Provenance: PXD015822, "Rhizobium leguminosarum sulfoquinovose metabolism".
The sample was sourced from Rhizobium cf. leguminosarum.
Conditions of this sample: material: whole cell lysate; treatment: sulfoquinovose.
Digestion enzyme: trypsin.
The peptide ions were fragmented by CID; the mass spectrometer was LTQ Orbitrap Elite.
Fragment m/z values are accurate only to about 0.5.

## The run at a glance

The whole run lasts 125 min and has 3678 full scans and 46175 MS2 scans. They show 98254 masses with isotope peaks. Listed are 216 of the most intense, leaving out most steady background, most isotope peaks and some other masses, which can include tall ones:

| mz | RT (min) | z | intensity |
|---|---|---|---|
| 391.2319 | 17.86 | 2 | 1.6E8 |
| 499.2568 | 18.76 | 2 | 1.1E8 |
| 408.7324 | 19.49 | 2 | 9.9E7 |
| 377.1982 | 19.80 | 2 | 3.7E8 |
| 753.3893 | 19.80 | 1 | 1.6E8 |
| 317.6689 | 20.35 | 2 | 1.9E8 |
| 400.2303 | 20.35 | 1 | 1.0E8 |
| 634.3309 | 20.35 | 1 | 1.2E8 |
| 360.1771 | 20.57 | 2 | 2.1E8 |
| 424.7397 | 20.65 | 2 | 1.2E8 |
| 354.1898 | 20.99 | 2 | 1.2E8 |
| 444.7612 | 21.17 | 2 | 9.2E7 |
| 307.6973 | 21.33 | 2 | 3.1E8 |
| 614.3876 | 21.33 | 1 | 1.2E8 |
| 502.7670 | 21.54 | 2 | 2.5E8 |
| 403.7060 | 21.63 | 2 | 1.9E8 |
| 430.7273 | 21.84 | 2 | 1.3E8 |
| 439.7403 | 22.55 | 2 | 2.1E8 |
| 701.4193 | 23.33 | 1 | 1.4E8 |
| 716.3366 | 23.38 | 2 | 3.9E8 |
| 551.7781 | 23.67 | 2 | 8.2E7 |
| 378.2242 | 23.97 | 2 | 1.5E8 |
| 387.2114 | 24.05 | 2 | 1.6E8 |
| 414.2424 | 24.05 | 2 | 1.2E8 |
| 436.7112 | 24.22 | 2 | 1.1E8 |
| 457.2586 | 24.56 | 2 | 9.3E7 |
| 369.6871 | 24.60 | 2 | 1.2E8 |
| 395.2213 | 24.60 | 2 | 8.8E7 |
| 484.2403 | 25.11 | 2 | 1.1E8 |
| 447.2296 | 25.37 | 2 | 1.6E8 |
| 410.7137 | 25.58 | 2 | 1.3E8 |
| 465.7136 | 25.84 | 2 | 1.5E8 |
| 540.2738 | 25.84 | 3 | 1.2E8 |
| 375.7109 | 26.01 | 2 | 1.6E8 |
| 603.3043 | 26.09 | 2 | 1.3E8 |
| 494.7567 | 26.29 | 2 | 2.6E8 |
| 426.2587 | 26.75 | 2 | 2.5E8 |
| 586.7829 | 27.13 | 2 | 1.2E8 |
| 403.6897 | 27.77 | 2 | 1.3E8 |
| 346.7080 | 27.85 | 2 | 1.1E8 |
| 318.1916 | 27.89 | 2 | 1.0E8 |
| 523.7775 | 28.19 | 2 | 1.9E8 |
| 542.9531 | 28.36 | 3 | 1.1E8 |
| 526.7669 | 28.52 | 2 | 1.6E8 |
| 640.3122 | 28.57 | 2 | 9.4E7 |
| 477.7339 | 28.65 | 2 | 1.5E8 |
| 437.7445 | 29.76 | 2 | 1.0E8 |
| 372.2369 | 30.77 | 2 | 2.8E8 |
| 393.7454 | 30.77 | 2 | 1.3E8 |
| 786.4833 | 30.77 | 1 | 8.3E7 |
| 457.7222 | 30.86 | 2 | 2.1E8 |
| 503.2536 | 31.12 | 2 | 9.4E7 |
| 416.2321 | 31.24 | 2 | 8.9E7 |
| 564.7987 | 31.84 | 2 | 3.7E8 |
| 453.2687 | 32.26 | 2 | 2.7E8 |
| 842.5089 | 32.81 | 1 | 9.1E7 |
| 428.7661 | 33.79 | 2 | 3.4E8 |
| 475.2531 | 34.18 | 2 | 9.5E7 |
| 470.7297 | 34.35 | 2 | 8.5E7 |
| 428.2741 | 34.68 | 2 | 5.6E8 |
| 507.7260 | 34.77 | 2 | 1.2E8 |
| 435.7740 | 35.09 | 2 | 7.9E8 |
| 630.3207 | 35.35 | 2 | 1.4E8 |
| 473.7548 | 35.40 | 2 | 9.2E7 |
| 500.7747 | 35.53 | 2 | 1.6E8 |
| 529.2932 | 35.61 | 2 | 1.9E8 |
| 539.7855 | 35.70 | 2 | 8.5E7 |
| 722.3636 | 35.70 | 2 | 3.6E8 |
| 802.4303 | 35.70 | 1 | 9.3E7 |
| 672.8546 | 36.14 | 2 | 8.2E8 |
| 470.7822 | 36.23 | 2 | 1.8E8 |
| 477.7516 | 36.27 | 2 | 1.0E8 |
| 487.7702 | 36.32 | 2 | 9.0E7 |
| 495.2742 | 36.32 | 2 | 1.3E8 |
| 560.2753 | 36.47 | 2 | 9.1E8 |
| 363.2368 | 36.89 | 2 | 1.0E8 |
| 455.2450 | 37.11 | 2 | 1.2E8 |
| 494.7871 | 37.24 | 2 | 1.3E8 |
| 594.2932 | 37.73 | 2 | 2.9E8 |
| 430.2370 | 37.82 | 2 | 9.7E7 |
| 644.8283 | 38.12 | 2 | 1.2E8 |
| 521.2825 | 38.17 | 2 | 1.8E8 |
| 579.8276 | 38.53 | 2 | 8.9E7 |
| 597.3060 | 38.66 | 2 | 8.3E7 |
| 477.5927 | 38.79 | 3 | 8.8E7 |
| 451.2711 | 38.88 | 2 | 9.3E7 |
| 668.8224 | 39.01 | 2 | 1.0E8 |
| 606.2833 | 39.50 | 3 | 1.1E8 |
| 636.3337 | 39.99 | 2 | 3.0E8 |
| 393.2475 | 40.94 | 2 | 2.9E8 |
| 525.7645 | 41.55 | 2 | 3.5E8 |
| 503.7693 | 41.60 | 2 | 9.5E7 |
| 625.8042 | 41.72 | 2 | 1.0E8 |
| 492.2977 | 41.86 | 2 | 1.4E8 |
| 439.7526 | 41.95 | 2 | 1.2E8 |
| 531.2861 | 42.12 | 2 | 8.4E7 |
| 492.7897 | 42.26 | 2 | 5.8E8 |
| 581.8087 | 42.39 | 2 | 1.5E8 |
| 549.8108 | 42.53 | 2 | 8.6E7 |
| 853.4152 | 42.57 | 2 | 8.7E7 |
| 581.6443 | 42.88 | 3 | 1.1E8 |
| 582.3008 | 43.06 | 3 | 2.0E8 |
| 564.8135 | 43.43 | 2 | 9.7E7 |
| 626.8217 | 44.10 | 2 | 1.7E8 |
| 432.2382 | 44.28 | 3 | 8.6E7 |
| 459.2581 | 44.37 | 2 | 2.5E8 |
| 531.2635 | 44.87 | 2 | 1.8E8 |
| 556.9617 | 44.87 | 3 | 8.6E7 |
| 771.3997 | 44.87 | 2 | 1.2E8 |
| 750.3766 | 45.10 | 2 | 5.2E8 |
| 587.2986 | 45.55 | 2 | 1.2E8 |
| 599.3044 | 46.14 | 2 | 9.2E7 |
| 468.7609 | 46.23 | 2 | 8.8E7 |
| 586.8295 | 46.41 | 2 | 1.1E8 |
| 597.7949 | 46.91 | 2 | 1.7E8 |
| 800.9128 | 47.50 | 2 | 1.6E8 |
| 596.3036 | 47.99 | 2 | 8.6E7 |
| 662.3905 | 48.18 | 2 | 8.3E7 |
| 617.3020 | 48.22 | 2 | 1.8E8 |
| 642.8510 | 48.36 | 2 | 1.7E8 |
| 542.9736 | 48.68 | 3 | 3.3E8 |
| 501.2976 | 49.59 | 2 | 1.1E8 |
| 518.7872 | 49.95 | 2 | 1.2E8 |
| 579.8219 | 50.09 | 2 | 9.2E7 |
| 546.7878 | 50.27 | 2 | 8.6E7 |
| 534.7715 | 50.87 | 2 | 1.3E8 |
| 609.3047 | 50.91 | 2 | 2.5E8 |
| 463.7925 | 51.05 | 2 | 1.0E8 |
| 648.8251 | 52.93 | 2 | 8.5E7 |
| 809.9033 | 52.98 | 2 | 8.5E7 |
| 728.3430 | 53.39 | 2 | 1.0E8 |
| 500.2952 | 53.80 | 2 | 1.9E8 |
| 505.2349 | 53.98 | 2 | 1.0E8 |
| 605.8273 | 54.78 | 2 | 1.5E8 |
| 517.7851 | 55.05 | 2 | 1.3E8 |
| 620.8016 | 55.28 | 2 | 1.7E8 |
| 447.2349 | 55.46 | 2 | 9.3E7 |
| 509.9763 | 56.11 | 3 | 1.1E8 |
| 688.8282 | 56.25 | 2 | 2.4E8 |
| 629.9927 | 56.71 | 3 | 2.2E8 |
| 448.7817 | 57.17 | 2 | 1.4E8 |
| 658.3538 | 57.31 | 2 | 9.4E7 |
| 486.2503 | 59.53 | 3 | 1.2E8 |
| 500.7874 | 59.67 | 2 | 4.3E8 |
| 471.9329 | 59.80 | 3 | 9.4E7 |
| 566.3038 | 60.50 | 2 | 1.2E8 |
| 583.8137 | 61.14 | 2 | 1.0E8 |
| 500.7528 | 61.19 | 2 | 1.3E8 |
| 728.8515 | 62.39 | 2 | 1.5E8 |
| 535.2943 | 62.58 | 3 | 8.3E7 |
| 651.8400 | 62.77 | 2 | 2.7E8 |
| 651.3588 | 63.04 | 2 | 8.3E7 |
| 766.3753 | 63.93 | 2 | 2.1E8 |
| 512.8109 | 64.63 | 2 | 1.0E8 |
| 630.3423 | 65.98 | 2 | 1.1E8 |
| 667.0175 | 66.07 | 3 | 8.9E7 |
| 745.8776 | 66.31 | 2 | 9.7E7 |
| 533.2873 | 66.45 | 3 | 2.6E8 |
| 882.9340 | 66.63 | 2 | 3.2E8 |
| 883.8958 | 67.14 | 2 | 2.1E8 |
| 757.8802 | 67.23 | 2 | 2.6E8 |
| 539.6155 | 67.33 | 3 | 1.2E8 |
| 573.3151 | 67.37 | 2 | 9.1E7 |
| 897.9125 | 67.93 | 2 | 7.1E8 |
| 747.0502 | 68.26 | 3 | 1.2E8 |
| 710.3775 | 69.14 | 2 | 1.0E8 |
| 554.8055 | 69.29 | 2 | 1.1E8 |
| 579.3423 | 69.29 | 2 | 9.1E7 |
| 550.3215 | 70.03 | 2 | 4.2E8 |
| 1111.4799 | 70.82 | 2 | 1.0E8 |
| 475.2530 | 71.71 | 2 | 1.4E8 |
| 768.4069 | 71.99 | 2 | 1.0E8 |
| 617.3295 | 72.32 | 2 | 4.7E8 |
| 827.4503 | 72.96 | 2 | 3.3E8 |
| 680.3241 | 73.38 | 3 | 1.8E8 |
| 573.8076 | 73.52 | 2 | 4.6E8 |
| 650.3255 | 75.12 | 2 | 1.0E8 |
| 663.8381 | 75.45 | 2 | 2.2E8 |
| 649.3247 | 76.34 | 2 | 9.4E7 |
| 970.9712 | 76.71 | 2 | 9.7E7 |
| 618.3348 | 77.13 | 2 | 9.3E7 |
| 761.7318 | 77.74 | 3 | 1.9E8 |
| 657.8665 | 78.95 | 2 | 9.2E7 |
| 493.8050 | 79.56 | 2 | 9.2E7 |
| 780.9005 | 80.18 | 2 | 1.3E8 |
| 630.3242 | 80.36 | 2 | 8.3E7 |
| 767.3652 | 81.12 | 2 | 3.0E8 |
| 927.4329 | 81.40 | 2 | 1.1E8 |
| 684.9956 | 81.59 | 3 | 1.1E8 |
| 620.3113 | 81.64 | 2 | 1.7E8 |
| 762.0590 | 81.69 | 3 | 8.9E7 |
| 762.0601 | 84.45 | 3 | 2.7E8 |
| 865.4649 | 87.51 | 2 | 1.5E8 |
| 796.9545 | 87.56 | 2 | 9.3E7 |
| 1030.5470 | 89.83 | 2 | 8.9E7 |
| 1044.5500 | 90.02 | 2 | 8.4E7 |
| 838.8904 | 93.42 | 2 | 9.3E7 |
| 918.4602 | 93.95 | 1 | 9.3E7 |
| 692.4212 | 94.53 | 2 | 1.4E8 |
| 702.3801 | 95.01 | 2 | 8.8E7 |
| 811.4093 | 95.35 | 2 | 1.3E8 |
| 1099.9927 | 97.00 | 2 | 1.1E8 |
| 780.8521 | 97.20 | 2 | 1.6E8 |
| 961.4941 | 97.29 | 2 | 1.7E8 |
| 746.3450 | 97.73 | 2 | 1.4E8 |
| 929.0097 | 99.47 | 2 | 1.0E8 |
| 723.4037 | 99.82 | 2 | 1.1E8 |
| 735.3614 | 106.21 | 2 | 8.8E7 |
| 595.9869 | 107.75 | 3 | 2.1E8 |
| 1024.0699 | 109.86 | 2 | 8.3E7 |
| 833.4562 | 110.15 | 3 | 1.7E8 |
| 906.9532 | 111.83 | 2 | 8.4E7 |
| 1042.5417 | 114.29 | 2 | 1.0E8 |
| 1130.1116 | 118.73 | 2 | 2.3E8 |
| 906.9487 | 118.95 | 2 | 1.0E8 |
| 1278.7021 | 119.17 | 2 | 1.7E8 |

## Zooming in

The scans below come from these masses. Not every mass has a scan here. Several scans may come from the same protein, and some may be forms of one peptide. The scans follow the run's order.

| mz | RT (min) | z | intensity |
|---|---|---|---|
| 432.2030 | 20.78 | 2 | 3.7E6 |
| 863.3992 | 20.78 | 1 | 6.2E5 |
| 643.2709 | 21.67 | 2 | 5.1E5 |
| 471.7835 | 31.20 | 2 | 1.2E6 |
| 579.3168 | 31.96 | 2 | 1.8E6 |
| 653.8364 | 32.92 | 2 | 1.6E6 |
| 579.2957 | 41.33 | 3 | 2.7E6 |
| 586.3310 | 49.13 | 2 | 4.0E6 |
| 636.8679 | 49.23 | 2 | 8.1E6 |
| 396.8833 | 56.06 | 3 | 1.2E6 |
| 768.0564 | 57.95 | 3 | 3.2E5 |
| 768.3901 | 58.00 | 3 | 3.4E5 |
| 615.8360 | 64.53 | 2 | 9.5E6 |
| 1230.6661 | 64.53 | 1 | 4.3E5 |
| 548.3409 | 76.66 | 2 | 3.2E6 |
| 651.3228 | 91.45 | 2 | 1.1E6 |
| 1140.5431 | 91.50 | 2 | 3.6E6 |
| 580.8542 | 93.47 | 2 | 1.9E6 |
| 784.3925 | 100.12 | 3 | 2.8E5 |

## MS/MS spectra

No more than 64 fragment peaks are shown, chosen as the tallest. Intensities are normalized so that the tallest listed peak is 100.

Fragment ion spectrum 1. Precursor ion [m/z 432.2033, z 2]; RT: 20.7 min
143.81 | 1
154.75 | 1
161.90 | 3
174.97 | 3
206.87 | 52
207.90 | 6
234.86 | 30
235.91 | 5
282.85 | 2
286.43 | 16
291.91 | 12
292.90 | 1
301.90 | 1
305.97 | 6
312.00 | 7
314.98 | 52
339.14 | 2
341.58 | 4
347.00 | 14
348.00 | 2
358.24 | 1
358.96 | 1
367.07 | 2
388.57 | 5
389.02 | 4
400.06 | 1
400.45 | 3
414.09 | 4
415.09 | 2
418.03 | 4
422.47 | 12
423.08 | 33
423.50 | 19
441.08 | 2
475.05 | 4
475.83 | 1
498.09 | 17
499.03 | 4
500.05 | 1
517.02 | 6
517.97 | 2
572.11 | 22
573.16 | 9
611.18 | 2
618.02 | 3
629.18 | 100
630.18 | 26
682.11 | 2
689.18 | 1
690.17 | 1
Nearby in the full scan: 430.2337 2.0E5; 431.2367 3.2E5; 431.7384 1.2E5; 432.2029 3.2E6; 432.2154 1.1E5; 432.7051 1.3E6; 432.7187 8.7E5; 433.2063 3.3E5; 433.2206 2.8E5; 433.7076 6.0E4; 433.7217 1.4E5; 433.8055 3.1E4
Suggested sequence: SFGPGAGDR
Probability: 99%
Alternative assignments: none
Labelled peaks: 174.97 y(1), 206.87 a(2), 234.86 b(2), 286.43 y(6)++, 291.91 b(3), 314.98 y(7)++, 347.00 y(3), 388.57 y(8)++, 389.02 b(4), 423.08 p-H2O++, 475.05 y(5), 517.02 b(6), 517.97 b(6) isotope, 572.11 y(6), 573.16 y(6) isotope, 629.18 y(7), 630.18 y(7) isotope

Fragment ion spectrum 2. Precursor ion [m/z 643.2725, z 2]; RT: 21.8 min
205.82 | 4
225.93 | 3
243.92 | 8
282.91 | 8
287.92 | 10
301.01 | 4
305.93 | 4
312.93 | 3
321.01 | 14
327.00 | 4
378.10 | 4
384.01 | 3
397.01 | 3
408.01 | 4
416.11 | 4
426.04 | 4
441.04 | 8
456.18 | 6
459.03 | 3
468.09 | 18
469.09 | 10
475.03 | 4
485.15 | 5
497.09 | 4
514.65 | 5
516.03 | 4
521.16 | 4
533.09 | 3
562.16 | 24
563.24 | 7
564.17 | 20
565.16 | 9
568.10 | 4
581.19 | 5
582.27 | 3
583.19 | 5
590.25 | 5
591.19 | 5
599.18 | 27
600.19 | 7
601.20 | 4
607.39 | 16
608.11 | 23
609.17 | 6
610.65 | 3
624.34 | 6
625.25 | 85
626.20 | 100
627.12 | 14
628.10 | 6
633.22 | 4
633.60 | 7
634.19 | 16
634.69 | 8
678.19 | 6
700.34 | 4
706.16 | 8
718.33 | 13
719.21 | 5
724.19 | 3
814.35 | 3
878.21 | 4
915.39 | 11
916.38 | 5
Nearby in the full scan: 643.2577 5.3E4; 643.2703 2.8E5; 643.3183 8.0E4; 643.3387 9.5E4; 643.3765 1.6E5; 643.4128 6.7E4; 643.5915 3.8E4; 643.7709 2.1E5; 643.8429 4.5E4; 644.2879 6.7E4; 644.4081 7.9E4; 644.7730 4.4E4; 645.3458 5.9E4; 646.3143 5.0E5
Suggested sequence: EDYC[Carbamidomethyl]GVSAEQK
Probability: 60%
Alternative assignments: none
Labelled peaks: 408.01 b(3), 562.16 y(5), 563.24 y(5) isotope, 568.10 b(4), 625.25 b(5), 634.19 p-H2O++, 700.34 y(7)-H2O, 706.16 b(6)-H2O, 718.33 y(7), 719.21 y(7) isotope, 724.19 b(6)

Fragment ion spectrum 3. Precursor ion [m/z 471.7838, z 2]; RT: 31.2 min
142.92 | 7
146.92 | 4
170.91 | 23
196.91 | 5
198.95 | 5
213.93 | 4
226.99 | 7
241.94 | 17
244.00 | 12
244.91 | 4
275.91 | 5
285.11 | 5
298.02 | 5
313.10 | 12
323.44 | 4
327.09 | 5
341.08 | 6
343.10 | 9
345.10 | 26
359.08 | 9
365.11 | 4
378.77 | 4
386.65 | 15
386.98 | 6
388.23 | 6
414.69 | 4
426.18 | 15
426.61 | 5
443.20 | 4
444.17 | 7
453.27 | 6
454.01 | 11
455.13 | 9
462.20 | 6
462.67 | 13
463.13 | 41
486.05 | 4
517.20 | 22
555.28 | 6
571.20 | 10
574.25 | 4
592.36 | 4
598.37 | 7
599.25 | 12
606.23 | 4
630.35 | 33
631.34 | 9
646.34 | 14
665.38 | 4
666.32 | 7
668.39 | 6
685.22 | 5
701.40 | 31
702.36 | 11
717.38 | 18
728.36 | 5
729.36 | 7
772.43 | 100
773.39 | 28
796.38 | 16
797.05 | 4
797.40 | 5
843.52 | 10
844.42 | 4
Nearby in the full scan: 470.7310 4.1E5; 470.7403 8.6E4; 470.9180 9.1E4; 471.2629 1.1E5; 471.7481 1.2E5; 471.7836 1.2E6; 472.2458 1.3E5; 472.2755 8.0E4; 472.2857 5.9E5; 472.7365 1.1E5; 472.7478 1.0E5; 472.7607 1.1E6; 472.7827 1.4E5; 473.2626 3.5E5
Suggested sequence: VAAALEIQK
Probability: 99%
Alternative assignments: none
Labelled peaks: 146.92 y(1), 170.91 b(2), 241.94 b(3), 285.11 a(4), 313.10 b(4), 386.65 y(7)++, 388.23 y(3), 426.18 b(5), 463.13 p-H2O++, 517.20 y(4), 555.28 b(6), 630.35 y(5), 631.34 y(5) isotope, 668.39 b(7), 701.40 y(6), 702.36 y(6) isotope, 772.43 y(7), 773.39 y(7) isotope, 796.38 b(8), 843.52 y(8), 844.42 y(8) isotope

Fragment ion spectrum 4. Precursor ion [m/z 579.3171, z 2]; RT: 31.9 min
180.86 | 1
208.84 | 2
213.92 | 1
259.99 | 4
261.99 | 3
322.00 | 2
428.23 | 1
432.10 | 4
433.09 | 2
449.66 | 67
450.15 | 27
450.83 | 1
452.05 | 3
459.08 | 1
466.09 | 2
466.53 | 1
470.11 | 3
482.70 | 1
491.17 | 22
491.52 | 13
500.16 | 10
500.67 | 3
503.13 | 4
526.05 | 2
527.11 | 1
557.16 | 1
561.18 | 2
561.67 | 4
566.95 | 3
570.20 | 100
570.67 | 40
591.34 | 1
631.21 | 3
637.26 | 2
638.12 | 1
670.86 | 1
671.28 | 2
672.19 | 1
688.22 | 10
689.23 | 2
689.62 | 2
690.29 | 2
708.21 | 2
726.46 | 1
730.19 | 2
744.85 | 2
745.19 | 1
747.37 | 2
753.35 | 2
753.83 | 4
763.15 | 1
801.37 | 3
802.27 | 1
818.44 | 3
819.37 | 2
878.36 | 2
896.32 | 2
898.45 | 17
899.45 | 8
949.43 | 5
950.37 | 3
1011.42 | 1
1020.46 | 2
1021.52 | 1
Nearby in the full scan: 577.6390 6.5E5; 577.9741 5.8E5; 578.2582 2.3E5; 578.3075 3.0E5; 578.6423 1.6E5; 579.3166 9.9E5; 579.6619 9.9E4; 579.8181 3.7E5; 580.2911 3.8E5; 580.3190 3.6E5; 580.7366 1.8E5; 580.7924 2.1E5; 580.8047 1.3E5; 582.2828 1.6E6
Suggested sequence: TGTPLGQAGLSR
Probability: 99%
Alternative assignments: none
Labelled peaks: 259.99 b(3), 261.99 y(2), 432.10 y(4), 433.09 y(4) isotope, 449.66 y(9)++, 452.05 b(5)-H2O, 470.11 b(5), 491.17 y(10)-H2O++, 500.16 y(10)++, 503.13 y(5), 570.20 p-H2O++, 631.21 y(6), 688.22 y(7), 689.23 y(7) isotope, 801.37 y(8), 802.27 y(8) isotope, 898.45 y(9), 899.45 y(9) isotope

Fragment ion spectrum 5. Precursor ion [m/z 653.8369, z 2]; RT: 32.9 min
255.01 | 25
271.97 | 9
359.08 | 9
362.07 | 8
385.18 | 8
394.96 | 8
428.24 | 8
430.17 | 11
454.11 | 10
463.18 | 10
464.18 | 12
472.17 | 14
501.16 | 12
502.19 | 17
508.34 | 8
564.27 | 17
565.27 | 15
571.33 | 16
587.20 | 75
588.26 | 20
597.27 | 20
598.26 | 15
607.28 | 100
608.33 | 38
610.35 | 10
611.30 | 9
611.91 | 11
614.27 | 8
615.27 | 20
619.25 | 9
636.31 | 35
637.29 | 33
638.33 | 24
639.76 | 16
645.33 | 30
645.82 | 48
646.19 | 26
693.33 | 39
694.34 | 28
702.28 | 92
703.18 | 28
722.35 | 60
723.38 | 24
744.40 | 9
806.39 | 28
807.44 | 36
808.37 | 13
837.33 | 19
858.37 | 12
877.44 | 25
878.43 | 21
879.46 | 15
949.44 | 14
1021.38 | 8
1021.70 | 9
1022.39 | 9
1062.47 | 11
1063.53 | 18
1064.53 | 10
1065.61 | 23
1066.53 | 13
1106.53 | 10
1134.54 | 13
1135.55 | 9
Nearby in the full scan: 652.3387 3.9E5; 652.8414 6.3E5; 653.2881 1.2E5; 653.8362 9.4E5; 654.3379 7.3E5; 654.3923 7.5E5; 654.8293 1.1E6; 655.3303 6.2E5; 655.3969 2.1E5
Suggested sequence: unassigned

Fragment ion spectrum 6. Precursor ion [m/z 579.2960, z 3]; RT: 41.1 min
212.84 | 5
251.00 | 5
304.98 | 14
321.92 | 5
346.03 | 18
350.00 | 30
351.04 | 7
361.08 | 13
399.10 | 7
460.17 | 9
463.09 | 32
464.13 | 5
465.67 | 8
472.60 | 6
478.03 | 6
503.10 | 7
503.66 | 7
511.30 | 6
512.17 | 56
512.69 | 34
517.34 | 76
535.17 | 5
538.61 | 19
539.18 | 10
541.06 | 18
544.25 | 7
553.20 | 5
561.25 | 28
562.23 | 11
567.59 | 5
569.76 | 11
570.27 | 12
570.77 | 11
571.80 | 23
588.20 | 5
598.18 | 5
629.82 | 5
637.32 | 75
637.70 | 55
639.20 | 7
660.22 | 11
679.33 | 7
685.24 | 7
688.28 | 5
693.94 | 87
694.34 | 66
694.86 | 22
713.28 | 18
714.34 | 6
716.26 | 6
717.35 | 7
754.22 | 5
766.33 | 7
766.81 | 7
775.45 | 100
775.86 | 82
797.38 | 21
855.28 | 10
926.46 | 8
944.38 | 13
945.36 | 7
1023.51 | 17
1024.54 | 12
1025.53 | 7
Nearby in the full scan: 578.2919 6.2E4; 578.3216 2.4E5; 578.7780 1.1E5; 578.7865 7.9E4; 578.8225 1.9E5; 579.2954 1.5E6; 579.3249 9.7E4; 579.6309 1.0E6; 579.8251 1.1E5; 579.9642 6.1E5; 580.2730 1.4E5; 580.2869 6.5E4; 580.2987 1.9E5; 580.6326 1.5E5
Suggested sequence: DAYLIHPEHVTVGER
Probability: 99%
Alternative assignments: none
Labelled peaks: 350.00 b(3), 351.04 b(3) isotope, 361.08 y(3), 399.10 y(7)++, 460.17 y(4), 463.09 b(4) or y(12)+++, 512.17 y(9)++, 517.34 y(13)+++, 538.61 b(9)++, 541.06 y(14)+++, 544.25 y(5)-NH3, 561.25 y(5), 562.23 y(5) isotope, 571.80 y(10)-H2O++, 588.20 b(10)++, 629.82 b(11)-H2O++, 637.32 y(11)++, 660.22 y(6), 679.33 b(12)-H2O++, 688.28 b(12)++, 693.94 y(12)++, 713.28 b(6), 714.34 b(6) isotope, 766.33 y(13)-H2O++, 775.45 y(13)++, 797.38 y(7), 926.46 y(8), 1023.51 y(9), 1024.54 y(9) isotope

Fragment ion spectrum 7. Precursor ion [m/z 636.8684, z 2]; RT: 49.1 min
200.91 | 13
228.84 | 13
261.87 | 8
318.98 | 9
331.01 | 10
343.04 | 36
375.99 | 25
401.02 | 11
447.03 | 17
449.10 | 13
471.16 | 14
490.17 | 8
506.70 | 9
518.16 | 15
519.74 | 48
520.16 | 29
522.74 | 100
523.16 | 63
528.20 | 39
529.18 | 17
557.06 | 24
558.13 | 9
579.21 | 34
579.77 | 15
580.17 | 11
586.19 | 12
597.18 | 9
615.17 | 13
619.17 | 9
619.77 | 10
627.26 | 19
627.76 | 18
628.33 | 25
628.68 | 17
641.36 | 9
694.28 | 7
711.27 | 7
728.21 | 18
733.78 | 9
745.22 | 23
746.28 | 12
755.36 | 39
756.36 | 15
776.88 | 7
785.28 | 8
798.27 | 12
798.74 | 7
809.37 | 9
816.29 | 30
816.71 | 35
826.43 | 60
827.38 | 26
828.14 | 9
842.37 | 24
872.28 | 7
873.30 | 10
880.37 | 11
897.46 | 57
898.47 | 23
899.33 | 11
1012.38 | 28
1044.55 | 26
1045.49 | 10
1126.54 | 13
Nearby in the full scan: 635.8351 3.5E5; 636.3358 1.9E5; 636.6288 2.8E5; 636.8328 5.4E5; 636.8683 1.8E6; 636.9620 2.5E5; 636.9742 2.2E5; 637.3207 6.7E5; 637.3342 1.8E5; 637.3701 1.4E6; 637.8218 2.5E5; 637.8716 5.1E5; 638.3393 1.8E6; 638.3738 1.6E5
Suggested sequence: DLFAANIGKPVK
Probability: 99%
Alternative assignments: none
Labelled peaks: 200.91 a(2), 228.84 b(2), 343.04 y(3), 375.99 b(3), 447.03 b(4), 449.10 y(9)++, 471.16 y(4), 490.17 a(5), 518.16 b(5), 522.74 y(10)++, 528.20 y(5), 529.18 y(5) isotope, 579.21 y(11)++, 615.17 b(6)-NH3, 627.76 p-H2O++, 641.36 y(6), 728.21 b(7)-NH3, 745.22 b(7), 746.28 b(7) isotope, 755.36 y(7), 756.36 y(7) isotope, 785.28 b(8)-NH3, 809.37 y(8)-NH3, 826.43 y(8), 827.38 y(8) isotope, 880.37 y(9)-NH3, 897.46 y(9), 898.47 y(9) isotope, 1044.55 y(10), 1045.49 y(10) isotope, 1126.54 b(11)

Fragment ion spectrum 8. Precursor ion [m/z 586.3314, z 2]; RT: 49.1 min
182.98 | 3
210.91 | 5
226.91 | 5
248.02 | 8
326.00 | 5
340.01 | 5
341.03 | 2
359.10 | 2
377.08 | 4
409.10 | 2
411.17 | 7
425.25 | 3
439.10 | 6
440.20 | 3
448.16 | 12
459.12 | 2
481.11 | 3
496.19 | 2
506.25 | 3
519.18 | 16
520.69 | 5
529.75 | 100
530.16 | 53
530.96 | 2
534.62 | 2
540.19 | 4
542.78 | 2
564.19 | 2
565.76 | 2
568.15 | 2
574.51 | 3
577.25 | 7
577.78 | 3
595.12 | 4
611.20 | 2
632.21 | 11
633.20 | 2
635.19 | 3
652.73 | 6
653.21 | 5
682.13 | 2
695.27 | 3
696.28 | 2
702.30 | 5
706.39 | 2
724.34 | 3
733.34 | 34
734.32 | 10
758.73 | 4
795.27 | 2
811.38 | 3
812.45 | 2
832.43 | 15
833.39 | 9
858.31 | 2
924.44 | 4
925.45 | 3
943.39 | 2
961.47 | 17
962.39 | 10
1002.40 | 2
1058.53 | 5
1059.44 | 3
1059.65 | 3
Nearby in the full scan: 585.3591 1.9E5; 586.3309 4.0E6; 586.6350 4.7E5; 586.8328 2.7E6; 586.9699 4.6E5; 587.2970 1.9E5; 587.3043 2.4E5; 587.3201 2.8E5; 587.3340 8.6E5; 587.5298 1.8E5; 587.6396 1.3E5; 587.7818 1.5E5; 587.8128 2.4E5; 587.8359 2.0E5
Suggested sequence: LPEVTLAAETK
Probability: 99%
Alternative assignments: none
Labelled peaks: 182.98 a(2), 210.91 b(2), 248.02 y(2), 340.01 b(3), 377.08 y(3), 411.17 a(4), 439.10 b(4), 448.16 y(4), 519.18 y(5), 529.75 y(10)++, 540.19 b(5), 577.25 p-H2O++, 632.21 y(6), 633.20 y(6) isotope, 635.19 b(6)-H2O, 653.21 b(6), 724.34 b(7), 733.34 y(7), 734.32 y(7) isotope, 795.27 b(8), 832.43 y(8), 833.39 y(8) isotope, 924.44 b(9), 925.45 b(9) isotope, 943.39 y(9)-H2O, 961.47 y(9), 962.39 y(9) isotope, 1058.53 y(10), 1059.44 y(10) isotope

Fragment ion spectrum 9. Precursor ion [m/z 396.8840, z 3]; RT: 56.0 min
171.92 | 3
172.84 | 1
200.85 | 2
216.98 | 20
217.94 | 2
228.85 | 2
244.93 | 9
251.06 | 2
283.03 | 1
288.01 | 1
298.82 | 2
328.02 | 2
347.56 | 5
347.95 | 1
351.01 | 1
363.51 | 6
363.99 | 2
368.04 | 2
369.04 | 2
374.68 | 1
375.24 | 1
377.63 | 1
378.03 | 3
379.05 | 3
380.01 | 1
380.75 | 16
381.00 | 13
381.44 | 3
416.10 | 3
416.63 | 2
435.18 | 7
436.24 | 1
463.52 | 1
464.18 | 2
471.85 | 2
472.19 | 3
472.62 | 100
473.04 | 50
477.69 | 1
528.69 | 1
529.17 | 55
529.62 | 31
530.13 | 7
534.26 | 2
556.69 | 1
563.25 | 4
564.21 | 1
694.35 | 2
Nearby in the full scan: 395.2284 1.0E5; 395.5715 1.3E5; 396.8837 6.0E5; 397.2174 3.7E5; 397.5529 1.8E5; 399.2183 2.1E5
Suggested sequence: MILHC[Carbamidomethyl]VFLR
Probability: 99%
Alternative assignments: none
Labelled peaks: 216.98 a(2), 244.93 b(2), 416.10 y(6)++, 435.18 y(3), 436.24 y(3) isotope, 472.62 y(7)++, 529.17 y(8)++, 534.26 y(4)

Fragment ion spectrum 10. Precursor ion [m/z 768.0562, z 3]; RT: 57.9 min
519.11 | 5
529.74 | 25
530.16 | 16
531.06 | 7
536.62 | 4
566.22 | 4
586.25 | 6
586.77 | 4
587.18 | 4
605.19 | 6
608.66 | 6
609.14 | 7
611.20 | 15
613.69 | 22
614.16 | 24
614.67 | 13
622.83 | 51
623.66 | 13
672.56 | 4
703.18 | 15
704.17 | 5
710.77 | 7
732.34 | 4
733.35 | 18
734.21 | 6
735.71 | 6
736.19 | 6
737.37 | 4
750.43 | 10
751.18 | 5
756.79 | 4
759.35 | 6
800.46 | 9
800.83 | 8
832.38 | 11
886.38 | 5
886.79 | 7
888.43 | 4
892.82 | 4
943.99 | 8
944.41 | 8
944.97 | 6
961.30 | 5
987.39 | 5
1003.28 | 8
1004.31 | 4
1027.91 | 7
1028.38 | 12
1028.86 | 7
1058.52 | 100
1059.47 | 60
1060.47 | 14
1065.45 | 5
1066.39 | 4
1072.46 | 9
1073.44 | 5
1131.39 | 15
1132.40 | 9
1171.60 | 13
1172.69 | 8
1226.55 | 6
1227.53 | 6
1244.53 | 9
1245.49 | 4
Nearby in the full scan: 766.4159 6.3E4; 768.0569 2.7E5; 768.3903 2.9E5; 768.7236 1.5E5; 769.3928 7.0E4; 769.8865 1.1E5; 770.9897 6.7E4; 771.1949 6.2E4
Against scan 8, the neutral mass is about 1130.50 Da heavier. The peaks in common include scan 8's y(7), y(8), y(10) and y(10)++.
Suggested sequence: TADKDGDWNKLPEVTLAAETK
Probability: 99%
Alternative assignments: none
Labelled peaks: 529.74 y(10)++, 586.25 y(11)++, 622.83 b(11)++, 703.18 b(7), 704.17 b(7) isotope, 733.35 y(7), 734.21 y(7) isotope, 800.46 y(14)++, 832.38 y(8), 886.38 y(16)++, 943.99 y(17)++, 1003.28 b(9), 1004.31 b(9) isotope, 1028.38 b(19)++, 1058.52 y(10), 1059.47 y(10) isotope, 1065.45 y(19)++, 1131.39 b(10), 1132.40 b(10) isotope, 1171.60 y(11), 1172.69 y(11) isotope, 1226.55 b(11)-H2O, 1244.53 b(11), 1245.49 b(11) isotope

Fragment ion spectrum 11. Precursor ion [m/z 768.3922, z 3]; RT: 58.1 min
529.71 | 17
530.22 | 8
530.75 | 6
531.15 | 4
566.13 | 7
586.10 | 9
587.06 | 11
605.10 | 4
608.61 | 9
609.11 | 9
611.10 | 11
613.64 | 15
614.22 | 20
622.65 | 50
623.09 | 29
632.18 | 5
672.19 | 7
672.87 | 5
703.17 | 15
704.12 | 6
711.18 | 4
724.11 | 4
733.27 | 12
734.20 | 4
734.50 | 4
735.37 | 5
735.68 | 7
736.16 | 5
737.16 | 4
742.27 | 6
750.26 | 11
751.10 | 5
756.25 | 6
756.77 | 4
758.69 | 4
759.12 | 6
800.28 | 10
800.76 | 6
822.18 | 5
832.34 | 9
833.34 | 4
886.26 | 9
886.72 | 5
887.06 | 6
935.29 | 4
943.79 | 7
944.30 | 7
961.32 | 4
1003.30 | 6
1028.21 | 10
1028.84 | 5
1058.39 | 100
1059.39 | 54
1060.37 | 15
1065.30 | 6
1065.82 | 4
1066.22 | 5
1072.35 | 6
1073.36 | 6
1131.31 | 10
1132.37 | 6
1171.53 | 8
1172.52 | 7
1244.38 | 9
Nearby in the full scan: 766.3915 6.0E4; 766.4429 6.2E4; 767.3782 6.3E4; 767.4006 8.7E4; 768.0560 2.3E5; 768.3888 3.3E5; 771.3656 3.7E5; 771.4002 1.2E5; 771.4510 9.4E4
Suggested sequence: TADKDGDWNKLPEVTLAAETK with an M+1 precursor
Probability: 99%
Alternative assignments: none
Labelled peaks: 529.71 y(10)++, 586.10 y(11)++, 613.64 b(11)-H2O++, 622.65 b(11)++, 632.18 y(6), 703.17 b(7), 704.12 b(7) isotope, 733.27 y(7), 734.20 y(7) isotope, 735.68 b(13)++, 800.28 y(14)++, 832.34 y(8), 833.34 y(8) isotope, 886.26 y(16)++, 961.32 y(9), 1003.30 b(9), 1028.21 b(19)++, 1058.39 y(10), 1059.39 y(10) isotope, 1131.31 b(10), 1132.37 b(10) isotope, 1171.53 y(11), 1172.52 y(11) isotope, 1244.38 b(11)

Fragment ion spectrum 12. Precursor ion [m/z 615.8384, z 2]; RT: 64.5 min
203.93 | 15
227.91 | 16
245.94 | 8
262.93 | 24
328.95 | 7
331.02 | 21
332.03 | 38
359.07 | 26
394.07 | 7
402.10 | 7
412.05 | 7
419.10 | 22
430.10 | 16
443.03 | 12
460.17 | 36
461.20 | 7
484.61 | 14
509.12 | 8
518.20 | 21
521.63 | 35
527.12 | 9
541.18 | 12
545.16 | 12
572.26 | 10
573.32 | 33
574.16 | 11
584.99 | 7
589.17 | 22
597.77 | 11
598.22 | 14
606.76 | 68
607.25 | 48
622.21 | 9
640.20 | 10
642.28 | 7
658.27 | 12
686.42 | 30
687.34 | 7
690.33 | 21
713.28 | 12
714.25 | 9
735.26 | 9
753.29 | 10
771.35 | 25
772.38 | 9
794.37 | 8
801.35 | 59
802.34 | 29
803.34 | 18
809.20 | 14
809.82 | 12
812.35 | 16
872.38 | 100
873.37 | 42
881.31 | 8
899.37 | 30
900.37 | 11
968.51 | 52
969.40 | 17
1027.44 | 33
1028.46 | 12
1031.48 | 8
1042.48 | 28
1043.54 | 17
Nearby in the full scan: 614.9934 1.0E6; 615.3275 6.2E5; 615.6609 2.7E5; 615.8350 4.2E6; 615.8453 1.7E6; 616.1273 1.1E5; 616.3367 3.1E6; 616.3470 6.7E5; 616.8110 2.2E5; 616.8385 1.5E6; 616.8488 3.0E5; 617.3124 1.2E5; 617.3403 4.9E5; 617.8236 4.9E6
Suggested sequence: STGLADLIQGAGK
Probability: 99%
Alternative assignments: none
Labelled peaks: 203.93 y(2), 227.91 b(3)-H2O, 245.94 b(3), 331.02 a(4), 332.03 y(4), 359.07 b(4), 402.10 a(5), 412.05 b(5)-H2O, 430.10 b(5), 460.17 y(5), 461.20 y(5) isotope, 521.63 y(11)++, 527.12 b(6)-H2O, 545.16 b(6), 572.26 y(12)++, 573.32 y(6), 574.16 y(6) isotope, 606.76 p-H2O++, 640.20 b(7)-H2O, 658.27 b(7), 686.42 y(7), 687.34 y(7) isotope, 753.29 b(8)-H2O, 771.35 b(8), 772.38 b(8) isotope, 801.35 y(8), 802.34 y(8) isotope, 872.38 y(9), 873.37 y(9) isotope, 881.31 b(9)-H2O, 899.37 b(9), 900.37 b(9) isotope, 1027.44 b(11), 1028.46 b(11) isotope, 1042.48 y(11), 1043.54 y(11) isotope

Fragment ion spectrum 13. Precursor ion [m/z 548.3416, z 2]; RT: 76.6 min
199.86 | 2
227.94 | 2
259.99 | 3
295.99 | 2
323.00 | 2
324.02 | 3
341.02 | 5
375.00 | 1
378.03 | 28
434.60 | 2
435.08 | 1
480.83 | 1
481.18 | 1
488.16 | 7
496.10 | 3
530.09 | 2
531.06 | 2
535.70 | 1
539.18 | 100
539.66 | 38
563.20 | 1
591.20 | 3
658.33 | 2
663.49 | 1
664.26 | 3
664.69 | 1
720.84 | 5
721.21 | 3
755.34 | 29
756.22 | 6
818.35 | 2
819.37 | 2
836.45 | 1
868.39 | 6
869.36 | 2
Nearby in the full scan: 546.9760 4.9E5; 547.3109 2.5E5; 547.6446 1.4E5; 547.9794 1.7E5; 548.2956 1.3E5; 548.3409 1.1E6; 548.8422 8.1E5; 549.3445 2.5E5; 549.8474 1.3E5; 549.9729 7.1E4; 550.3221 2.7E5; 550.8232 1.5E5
Suggested sequence: QVIPGILDIK
Probability: 99%
Alternative assignments: none
Labelled peaks: 199.86 a(2), 259.99 y(2), 323.00 b(3)-H2O, 324.02 b(3)-NH3, 341.02 b(3), 378.03 y(7)++, 488.16 y(4), 539.18 p-H2O++, 591.20 b(6)-NH3, 721.21 b(7), 755.34 y(7), 756.22 y(7) isotope, 818.35 b(8)-H2O, 868.39 y(8), 869.36 y(8) isotope

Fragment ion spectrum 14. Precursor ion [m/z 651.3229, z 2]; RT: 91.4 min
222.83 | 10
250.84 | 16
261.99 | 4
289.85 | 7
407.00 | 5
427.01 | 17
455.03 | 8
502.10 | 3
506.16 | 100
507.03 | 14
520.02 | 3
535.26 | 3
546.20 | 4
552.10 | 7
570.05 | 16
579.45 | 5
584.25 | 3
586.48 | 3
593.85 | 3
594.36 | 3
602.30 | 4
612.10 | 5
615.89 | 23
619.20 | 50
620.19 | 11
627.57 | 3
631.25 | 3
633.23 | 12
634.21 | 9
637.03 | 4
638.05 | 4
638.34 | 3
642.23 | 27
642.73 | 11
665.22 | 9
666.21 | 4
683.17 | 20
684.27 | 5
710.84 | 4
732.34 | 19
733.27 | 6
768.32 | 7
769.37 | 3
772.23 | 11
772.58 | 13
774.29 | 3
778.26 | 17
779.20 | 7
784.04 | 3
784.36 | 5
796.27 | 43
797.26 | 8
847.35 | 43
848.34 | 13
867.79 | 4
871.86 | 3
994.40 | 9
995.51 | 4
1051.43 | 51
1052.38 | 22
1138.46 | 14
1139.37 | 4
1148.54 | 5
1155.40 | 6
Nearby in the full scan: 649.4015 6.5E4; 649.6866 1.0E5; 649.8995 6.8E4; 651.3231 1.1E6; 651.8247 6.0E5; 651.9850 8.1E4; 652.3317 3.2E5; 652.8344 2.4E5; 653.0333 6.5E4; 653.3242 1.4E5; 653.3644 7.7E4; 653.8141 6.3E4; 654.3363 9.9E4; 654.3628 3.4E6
Suggested sequence: YSGFDILPFDK
Probability: 99%
Alternative assignments: none
Labelled peaks: 261.99 y(2), 427.01 a(4), 455.03 b(4), 506.16 y(4), 507.03 y(4) isotope, 552.10 b(5)-H2O, 570.05 b(5), 602.30 y(5)-NH3, 619.20 y(5), 620.19 y(5) isotope, 642.23 p-H2O++, 665.22 b(6)-H2O, 666.21 b(6)-H2O isotope, 683.17 b(6), 684.27 b(6) isotope, 732.34 y(6), 733.27 y(6) isotope, 768.32 a(7), 778.26 b(7)-H2O, 779.20 b(7)-H2O isotope, 796.27 b(7), 797.26 b(7) isotope, 847.35 y(7), 848.34 y(7) isotope, 994.40 y(8), 995.51 y(8) isotope, 1051.43 y(9), 1052.38 y(9) isotope, 1138.46 y(10), 1139.37 y(10) isotope, 1155.40 b(10)

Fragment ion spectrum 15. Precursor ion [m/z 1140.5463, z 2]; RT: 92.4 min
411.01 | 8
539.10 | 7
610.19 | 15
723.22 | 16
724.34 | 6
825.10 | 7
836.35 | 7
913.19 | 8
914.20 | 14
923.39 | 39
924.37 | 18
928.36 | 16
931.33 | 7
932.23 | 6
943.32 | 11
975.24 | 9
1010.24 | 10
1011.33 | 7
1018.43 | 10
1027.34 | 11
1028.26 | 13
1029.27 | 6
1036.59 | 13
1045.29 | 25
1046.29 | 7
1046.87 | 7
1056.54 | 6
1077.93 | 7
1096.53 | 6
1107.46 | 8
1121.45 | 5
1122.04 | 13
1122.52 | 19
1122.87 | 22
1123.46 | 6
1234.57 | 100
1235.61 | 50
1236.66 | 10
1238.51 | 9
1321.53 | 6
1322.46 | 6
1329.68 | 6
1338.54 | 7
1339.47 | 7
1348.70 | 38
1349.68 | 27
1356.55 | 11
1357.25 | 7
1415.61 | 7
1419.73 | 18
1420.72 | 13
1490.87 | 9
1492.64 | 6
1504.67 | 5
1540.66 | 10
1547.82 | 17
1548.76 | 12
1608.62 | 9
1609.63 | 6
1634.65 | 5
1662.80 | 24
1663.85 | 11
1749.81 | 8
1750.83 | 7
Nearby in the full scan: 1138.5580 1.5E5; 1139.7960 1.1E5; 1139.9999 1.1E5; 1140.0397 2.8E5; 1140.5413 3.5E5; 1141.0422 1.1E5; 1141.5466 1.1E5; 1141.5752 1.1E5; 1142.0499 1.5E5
Suggested sequence: no peptide assigned

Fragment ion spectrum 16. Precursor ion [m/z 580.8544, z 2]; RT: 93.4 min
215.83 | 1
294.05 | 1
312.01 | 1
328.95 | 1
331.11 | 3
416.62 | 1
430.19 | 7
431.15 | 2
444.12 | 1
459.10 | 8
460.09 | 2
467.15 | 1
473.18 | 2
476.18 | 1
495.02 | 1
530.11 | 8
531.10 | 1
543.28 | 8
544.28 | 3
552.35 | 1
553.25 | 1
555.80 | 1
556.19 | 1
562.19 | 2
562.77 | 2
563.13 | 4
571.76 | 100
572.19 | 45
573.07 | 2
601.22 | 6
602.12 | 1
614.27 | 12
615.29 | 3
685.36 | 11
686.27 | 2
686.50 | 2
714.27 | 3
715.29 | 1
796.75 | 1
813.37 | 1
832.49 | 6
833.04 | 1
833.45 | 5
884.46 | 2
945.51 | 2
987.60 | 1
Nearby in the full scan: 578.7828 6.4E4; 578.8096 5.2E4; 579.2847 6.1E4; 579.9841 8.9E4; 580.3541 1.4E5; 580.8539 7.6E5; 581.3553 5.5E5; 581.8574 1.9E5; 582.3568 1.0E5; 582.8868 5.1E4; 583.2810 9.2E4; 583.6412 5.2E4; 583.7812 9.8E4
Suggested sequence: QSLFAAIVALK
Probability: 99%
Alternative assignments: none
Labelled peaks: 331.11 y(3), 430.19 y(4), 431.15 y(4) isotope, 459.10 b(4)-NH3, 460.09 b(4)-NH3 isotope, 530.11 b(5)-NH3, 531.10 b(5)-NH3 isotope, 543.28 y(5), 544.28 y(5) isotope, 571.76 p-H2O++, 601.22 b(6)-NH3, 602.12 b(6)-NH3 isotope, 614.27 y(6), 615.29 y(6) isotope, 685.36 y(7), 686.27 y(7) isotope, 714.27 b(7)-NH3, 715.29 b(7)-NH3 isotope, 832.49 y(8), 945.51 y(9)

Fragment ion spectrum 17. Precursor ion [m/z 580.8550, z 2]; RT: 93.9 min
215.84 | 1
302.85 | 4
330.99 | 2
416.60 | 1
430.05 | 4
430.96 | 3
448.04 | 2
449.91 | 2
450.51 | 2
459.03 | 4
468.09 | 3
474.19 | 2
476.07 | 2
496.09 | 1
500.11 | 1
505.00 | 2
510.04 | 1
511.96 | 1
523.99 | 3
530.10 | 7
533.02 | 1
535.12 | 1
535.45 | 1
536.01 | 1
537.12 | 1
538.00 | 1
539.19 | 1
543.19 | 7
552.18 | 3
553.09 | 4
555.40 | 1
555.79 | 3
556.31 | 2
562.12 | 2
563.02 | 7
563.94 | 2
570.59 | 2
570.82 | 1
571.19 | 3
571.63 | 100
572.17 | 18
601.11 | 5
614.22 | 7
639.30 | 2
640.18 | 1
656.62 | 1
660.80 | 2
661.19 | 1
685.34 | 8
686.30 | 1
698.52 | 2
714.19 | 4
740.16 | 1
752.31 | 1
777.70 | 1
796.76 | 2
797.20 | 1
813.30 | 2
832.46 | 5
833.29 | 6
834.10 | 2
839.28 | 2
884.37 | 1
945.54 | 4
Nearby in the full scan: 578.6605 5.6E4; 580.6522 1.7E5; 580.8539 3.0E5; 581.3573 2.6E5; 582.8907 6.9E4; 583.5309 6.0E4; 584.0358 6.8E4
The same precursor as scan 16. Recurring here: that scan's y(4), y(5), y(6), y(7), y(8) and y(9).
Suggested sequence: QSLFAAIVALK
Probability: 99%
Alternative assignments: none
Labelled peaks: 430.05 y(4), 459.03 b(4)-NH3, 530.10 b(5)-NH3, 543.19 y(5), 571.63 p-H2O++, 601.11 b(6)-NH3, 614.22 y(6), 685.34 y(7), 686.30 y(7) isotope, 714.19 b(7)-NH3, 832.46 y(8), 945.54 y(9)

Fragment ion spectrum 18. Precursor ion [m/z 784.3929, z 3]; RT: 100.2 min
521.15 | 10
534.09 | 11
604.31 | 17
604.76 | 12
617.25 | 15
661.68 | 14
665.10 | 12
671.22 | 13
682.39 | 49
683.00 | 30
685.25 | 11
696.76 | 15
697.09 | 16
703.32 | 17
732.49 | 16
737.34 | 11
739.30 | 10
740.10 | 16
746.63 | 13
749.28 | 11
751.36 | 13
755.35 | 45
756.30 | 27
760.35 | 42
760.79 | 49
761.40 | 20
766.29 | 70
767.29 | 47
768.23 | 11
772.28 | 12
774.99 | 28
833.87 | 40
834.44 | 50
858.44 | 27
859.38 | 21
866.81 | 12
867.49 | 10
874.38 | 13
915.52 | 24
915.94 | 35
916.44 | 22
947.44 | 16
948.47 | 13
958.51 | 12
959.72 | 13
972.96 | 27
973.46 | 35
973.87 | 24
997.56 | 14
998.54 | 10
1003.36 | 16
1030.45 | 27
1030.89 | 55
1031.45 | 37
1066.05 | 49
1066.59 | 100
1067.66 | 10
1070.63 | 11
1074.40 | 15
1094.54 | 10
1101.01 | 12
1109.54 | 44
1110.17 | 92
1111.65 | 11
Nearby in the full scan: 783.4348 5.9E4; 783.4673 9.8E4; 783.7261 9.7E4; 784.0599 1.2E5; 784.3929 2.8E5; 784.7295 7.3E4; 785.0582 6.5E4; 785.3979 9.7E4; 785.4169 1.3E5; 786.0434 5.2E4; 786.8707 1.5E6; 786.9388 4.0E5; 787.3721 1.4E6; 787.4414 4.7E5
Suggested sequence: MSADDYFGVGVHLVGALNASAVR with an M+2 precursor
Probability: 98%
Alternative assignments: none
Labelled peaks: 604.31 y(12)++, 617.25 y(6), 682.39 y(14)++, 697.09 b(13)++, 746.63 b(14)++, 760.79 y(16)++, 774.99 b(15)++, 834.44 y(17)++, 858.44 y(9), 915.94 y(18)++, 959.72 b(19)++, 973.46 y(19)++, 1030.89 y(20)++, 1066.05 y(21)++, 1070.63 y(11), 1109.54 y(22)++

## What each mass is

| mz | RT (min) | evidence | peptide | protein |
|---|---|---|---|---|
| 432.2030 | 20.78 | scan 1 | SFGPGAGDR | Ribonuclease (A0A7Y2W618) |
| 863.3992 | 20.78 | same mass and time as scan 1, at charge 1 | SFGPGAGDR | Ribonuclease (A0A7Y2W618) |
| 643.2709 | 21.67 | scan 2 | EDYC[Carbamidomethyl]GVSAEQK (uncertain) | Ribonuclease (A0A7Y2W618), if the peptide is right |
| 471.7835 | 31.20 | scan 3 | VAAALEIQK | Aldo/keto reductase (A0A179BT40) |
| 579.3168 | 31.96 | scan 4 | TGTPLGQAGLSR | Aldo/keto reductase (A0A179BT40) |
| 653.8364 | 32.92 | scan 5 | no label | - |
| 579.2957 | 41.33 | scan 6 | DAYLIHPEHVTVGER | Stress responsive protein (A0A2K9YYR1) |
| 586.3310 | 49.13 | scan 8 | LPEVTLAAETK | Ribonuclease (A0A7Y2W618) |
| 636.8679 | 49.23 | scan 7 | DLFAANIGKPVK | Ribonuclease (A0A7Y2W618) |
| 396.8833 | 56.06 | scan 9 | MILHC[Carbamidomethyl]VFLR | Stress responsive protein (A0A2K9YYR1) |
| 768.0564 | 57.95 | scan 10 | TADKDGDWNKLPEVTLAAETK | Ribonuclease (A0A7Y2W618) |
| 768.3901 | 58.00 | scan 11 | TADKDGDWNKLPEVTLAAETK with an M+1 precursor | Ribonuclease (A0A7Y2W618) |
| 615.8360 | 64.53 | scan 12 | STGLADLIQGAGK | a variant or close relative of Ribonuclease (A0A7Y2W618) |
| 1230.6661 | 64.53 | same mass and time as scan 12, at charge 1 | STGLADLIQGAGK | a variant or close relative of Ribonuclease (A0A7Y2W618) |
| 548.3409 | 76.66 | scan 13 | QVIPGILDIK | Stress responsive protein (A0A2K9YYR1) |
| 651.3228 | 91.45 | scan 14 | YSGFDILPFDK | Aldo/keto reductase (A0A179BT40) |
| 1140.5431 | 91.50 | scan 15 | no label | - |
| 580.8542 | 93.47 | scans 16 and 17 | QSLFAAIVALK | Stress responsive protein (A0A2K9YYR1) |
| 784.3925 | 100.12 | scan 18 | MSADDYFGVGVHLVGALNASAVR with an M+2 precursor | Ribonuclease (A0A7Y2W618) |

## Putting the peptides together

- Scans 1, 7, 8, 10, 11, 12 and 18: 6 peptides of Ribonuclease (HLI17_16420, A0A7Y2W618, Rhizobium laguerreae) or of its close relatives. Scan 2 may belong here too.
- Scans 3, 4 and 14: 3 peptides of Aldo/keto reductase (A4U53_02185, A0A179BT40, Rhizobium leguminosarum). These scans cover residues 92-103, 165-173 and 236-246 of its 342 residues.
- Scans 6, 9, 13, 16 and 17: 4 peptides of Stress responsive protein (CUJ84_Chr000719, A0A2K9YYR1, Rhizobium leguminosarum). These scans cover residues 1-9, 20-40 and 69-83 of its 102 residues.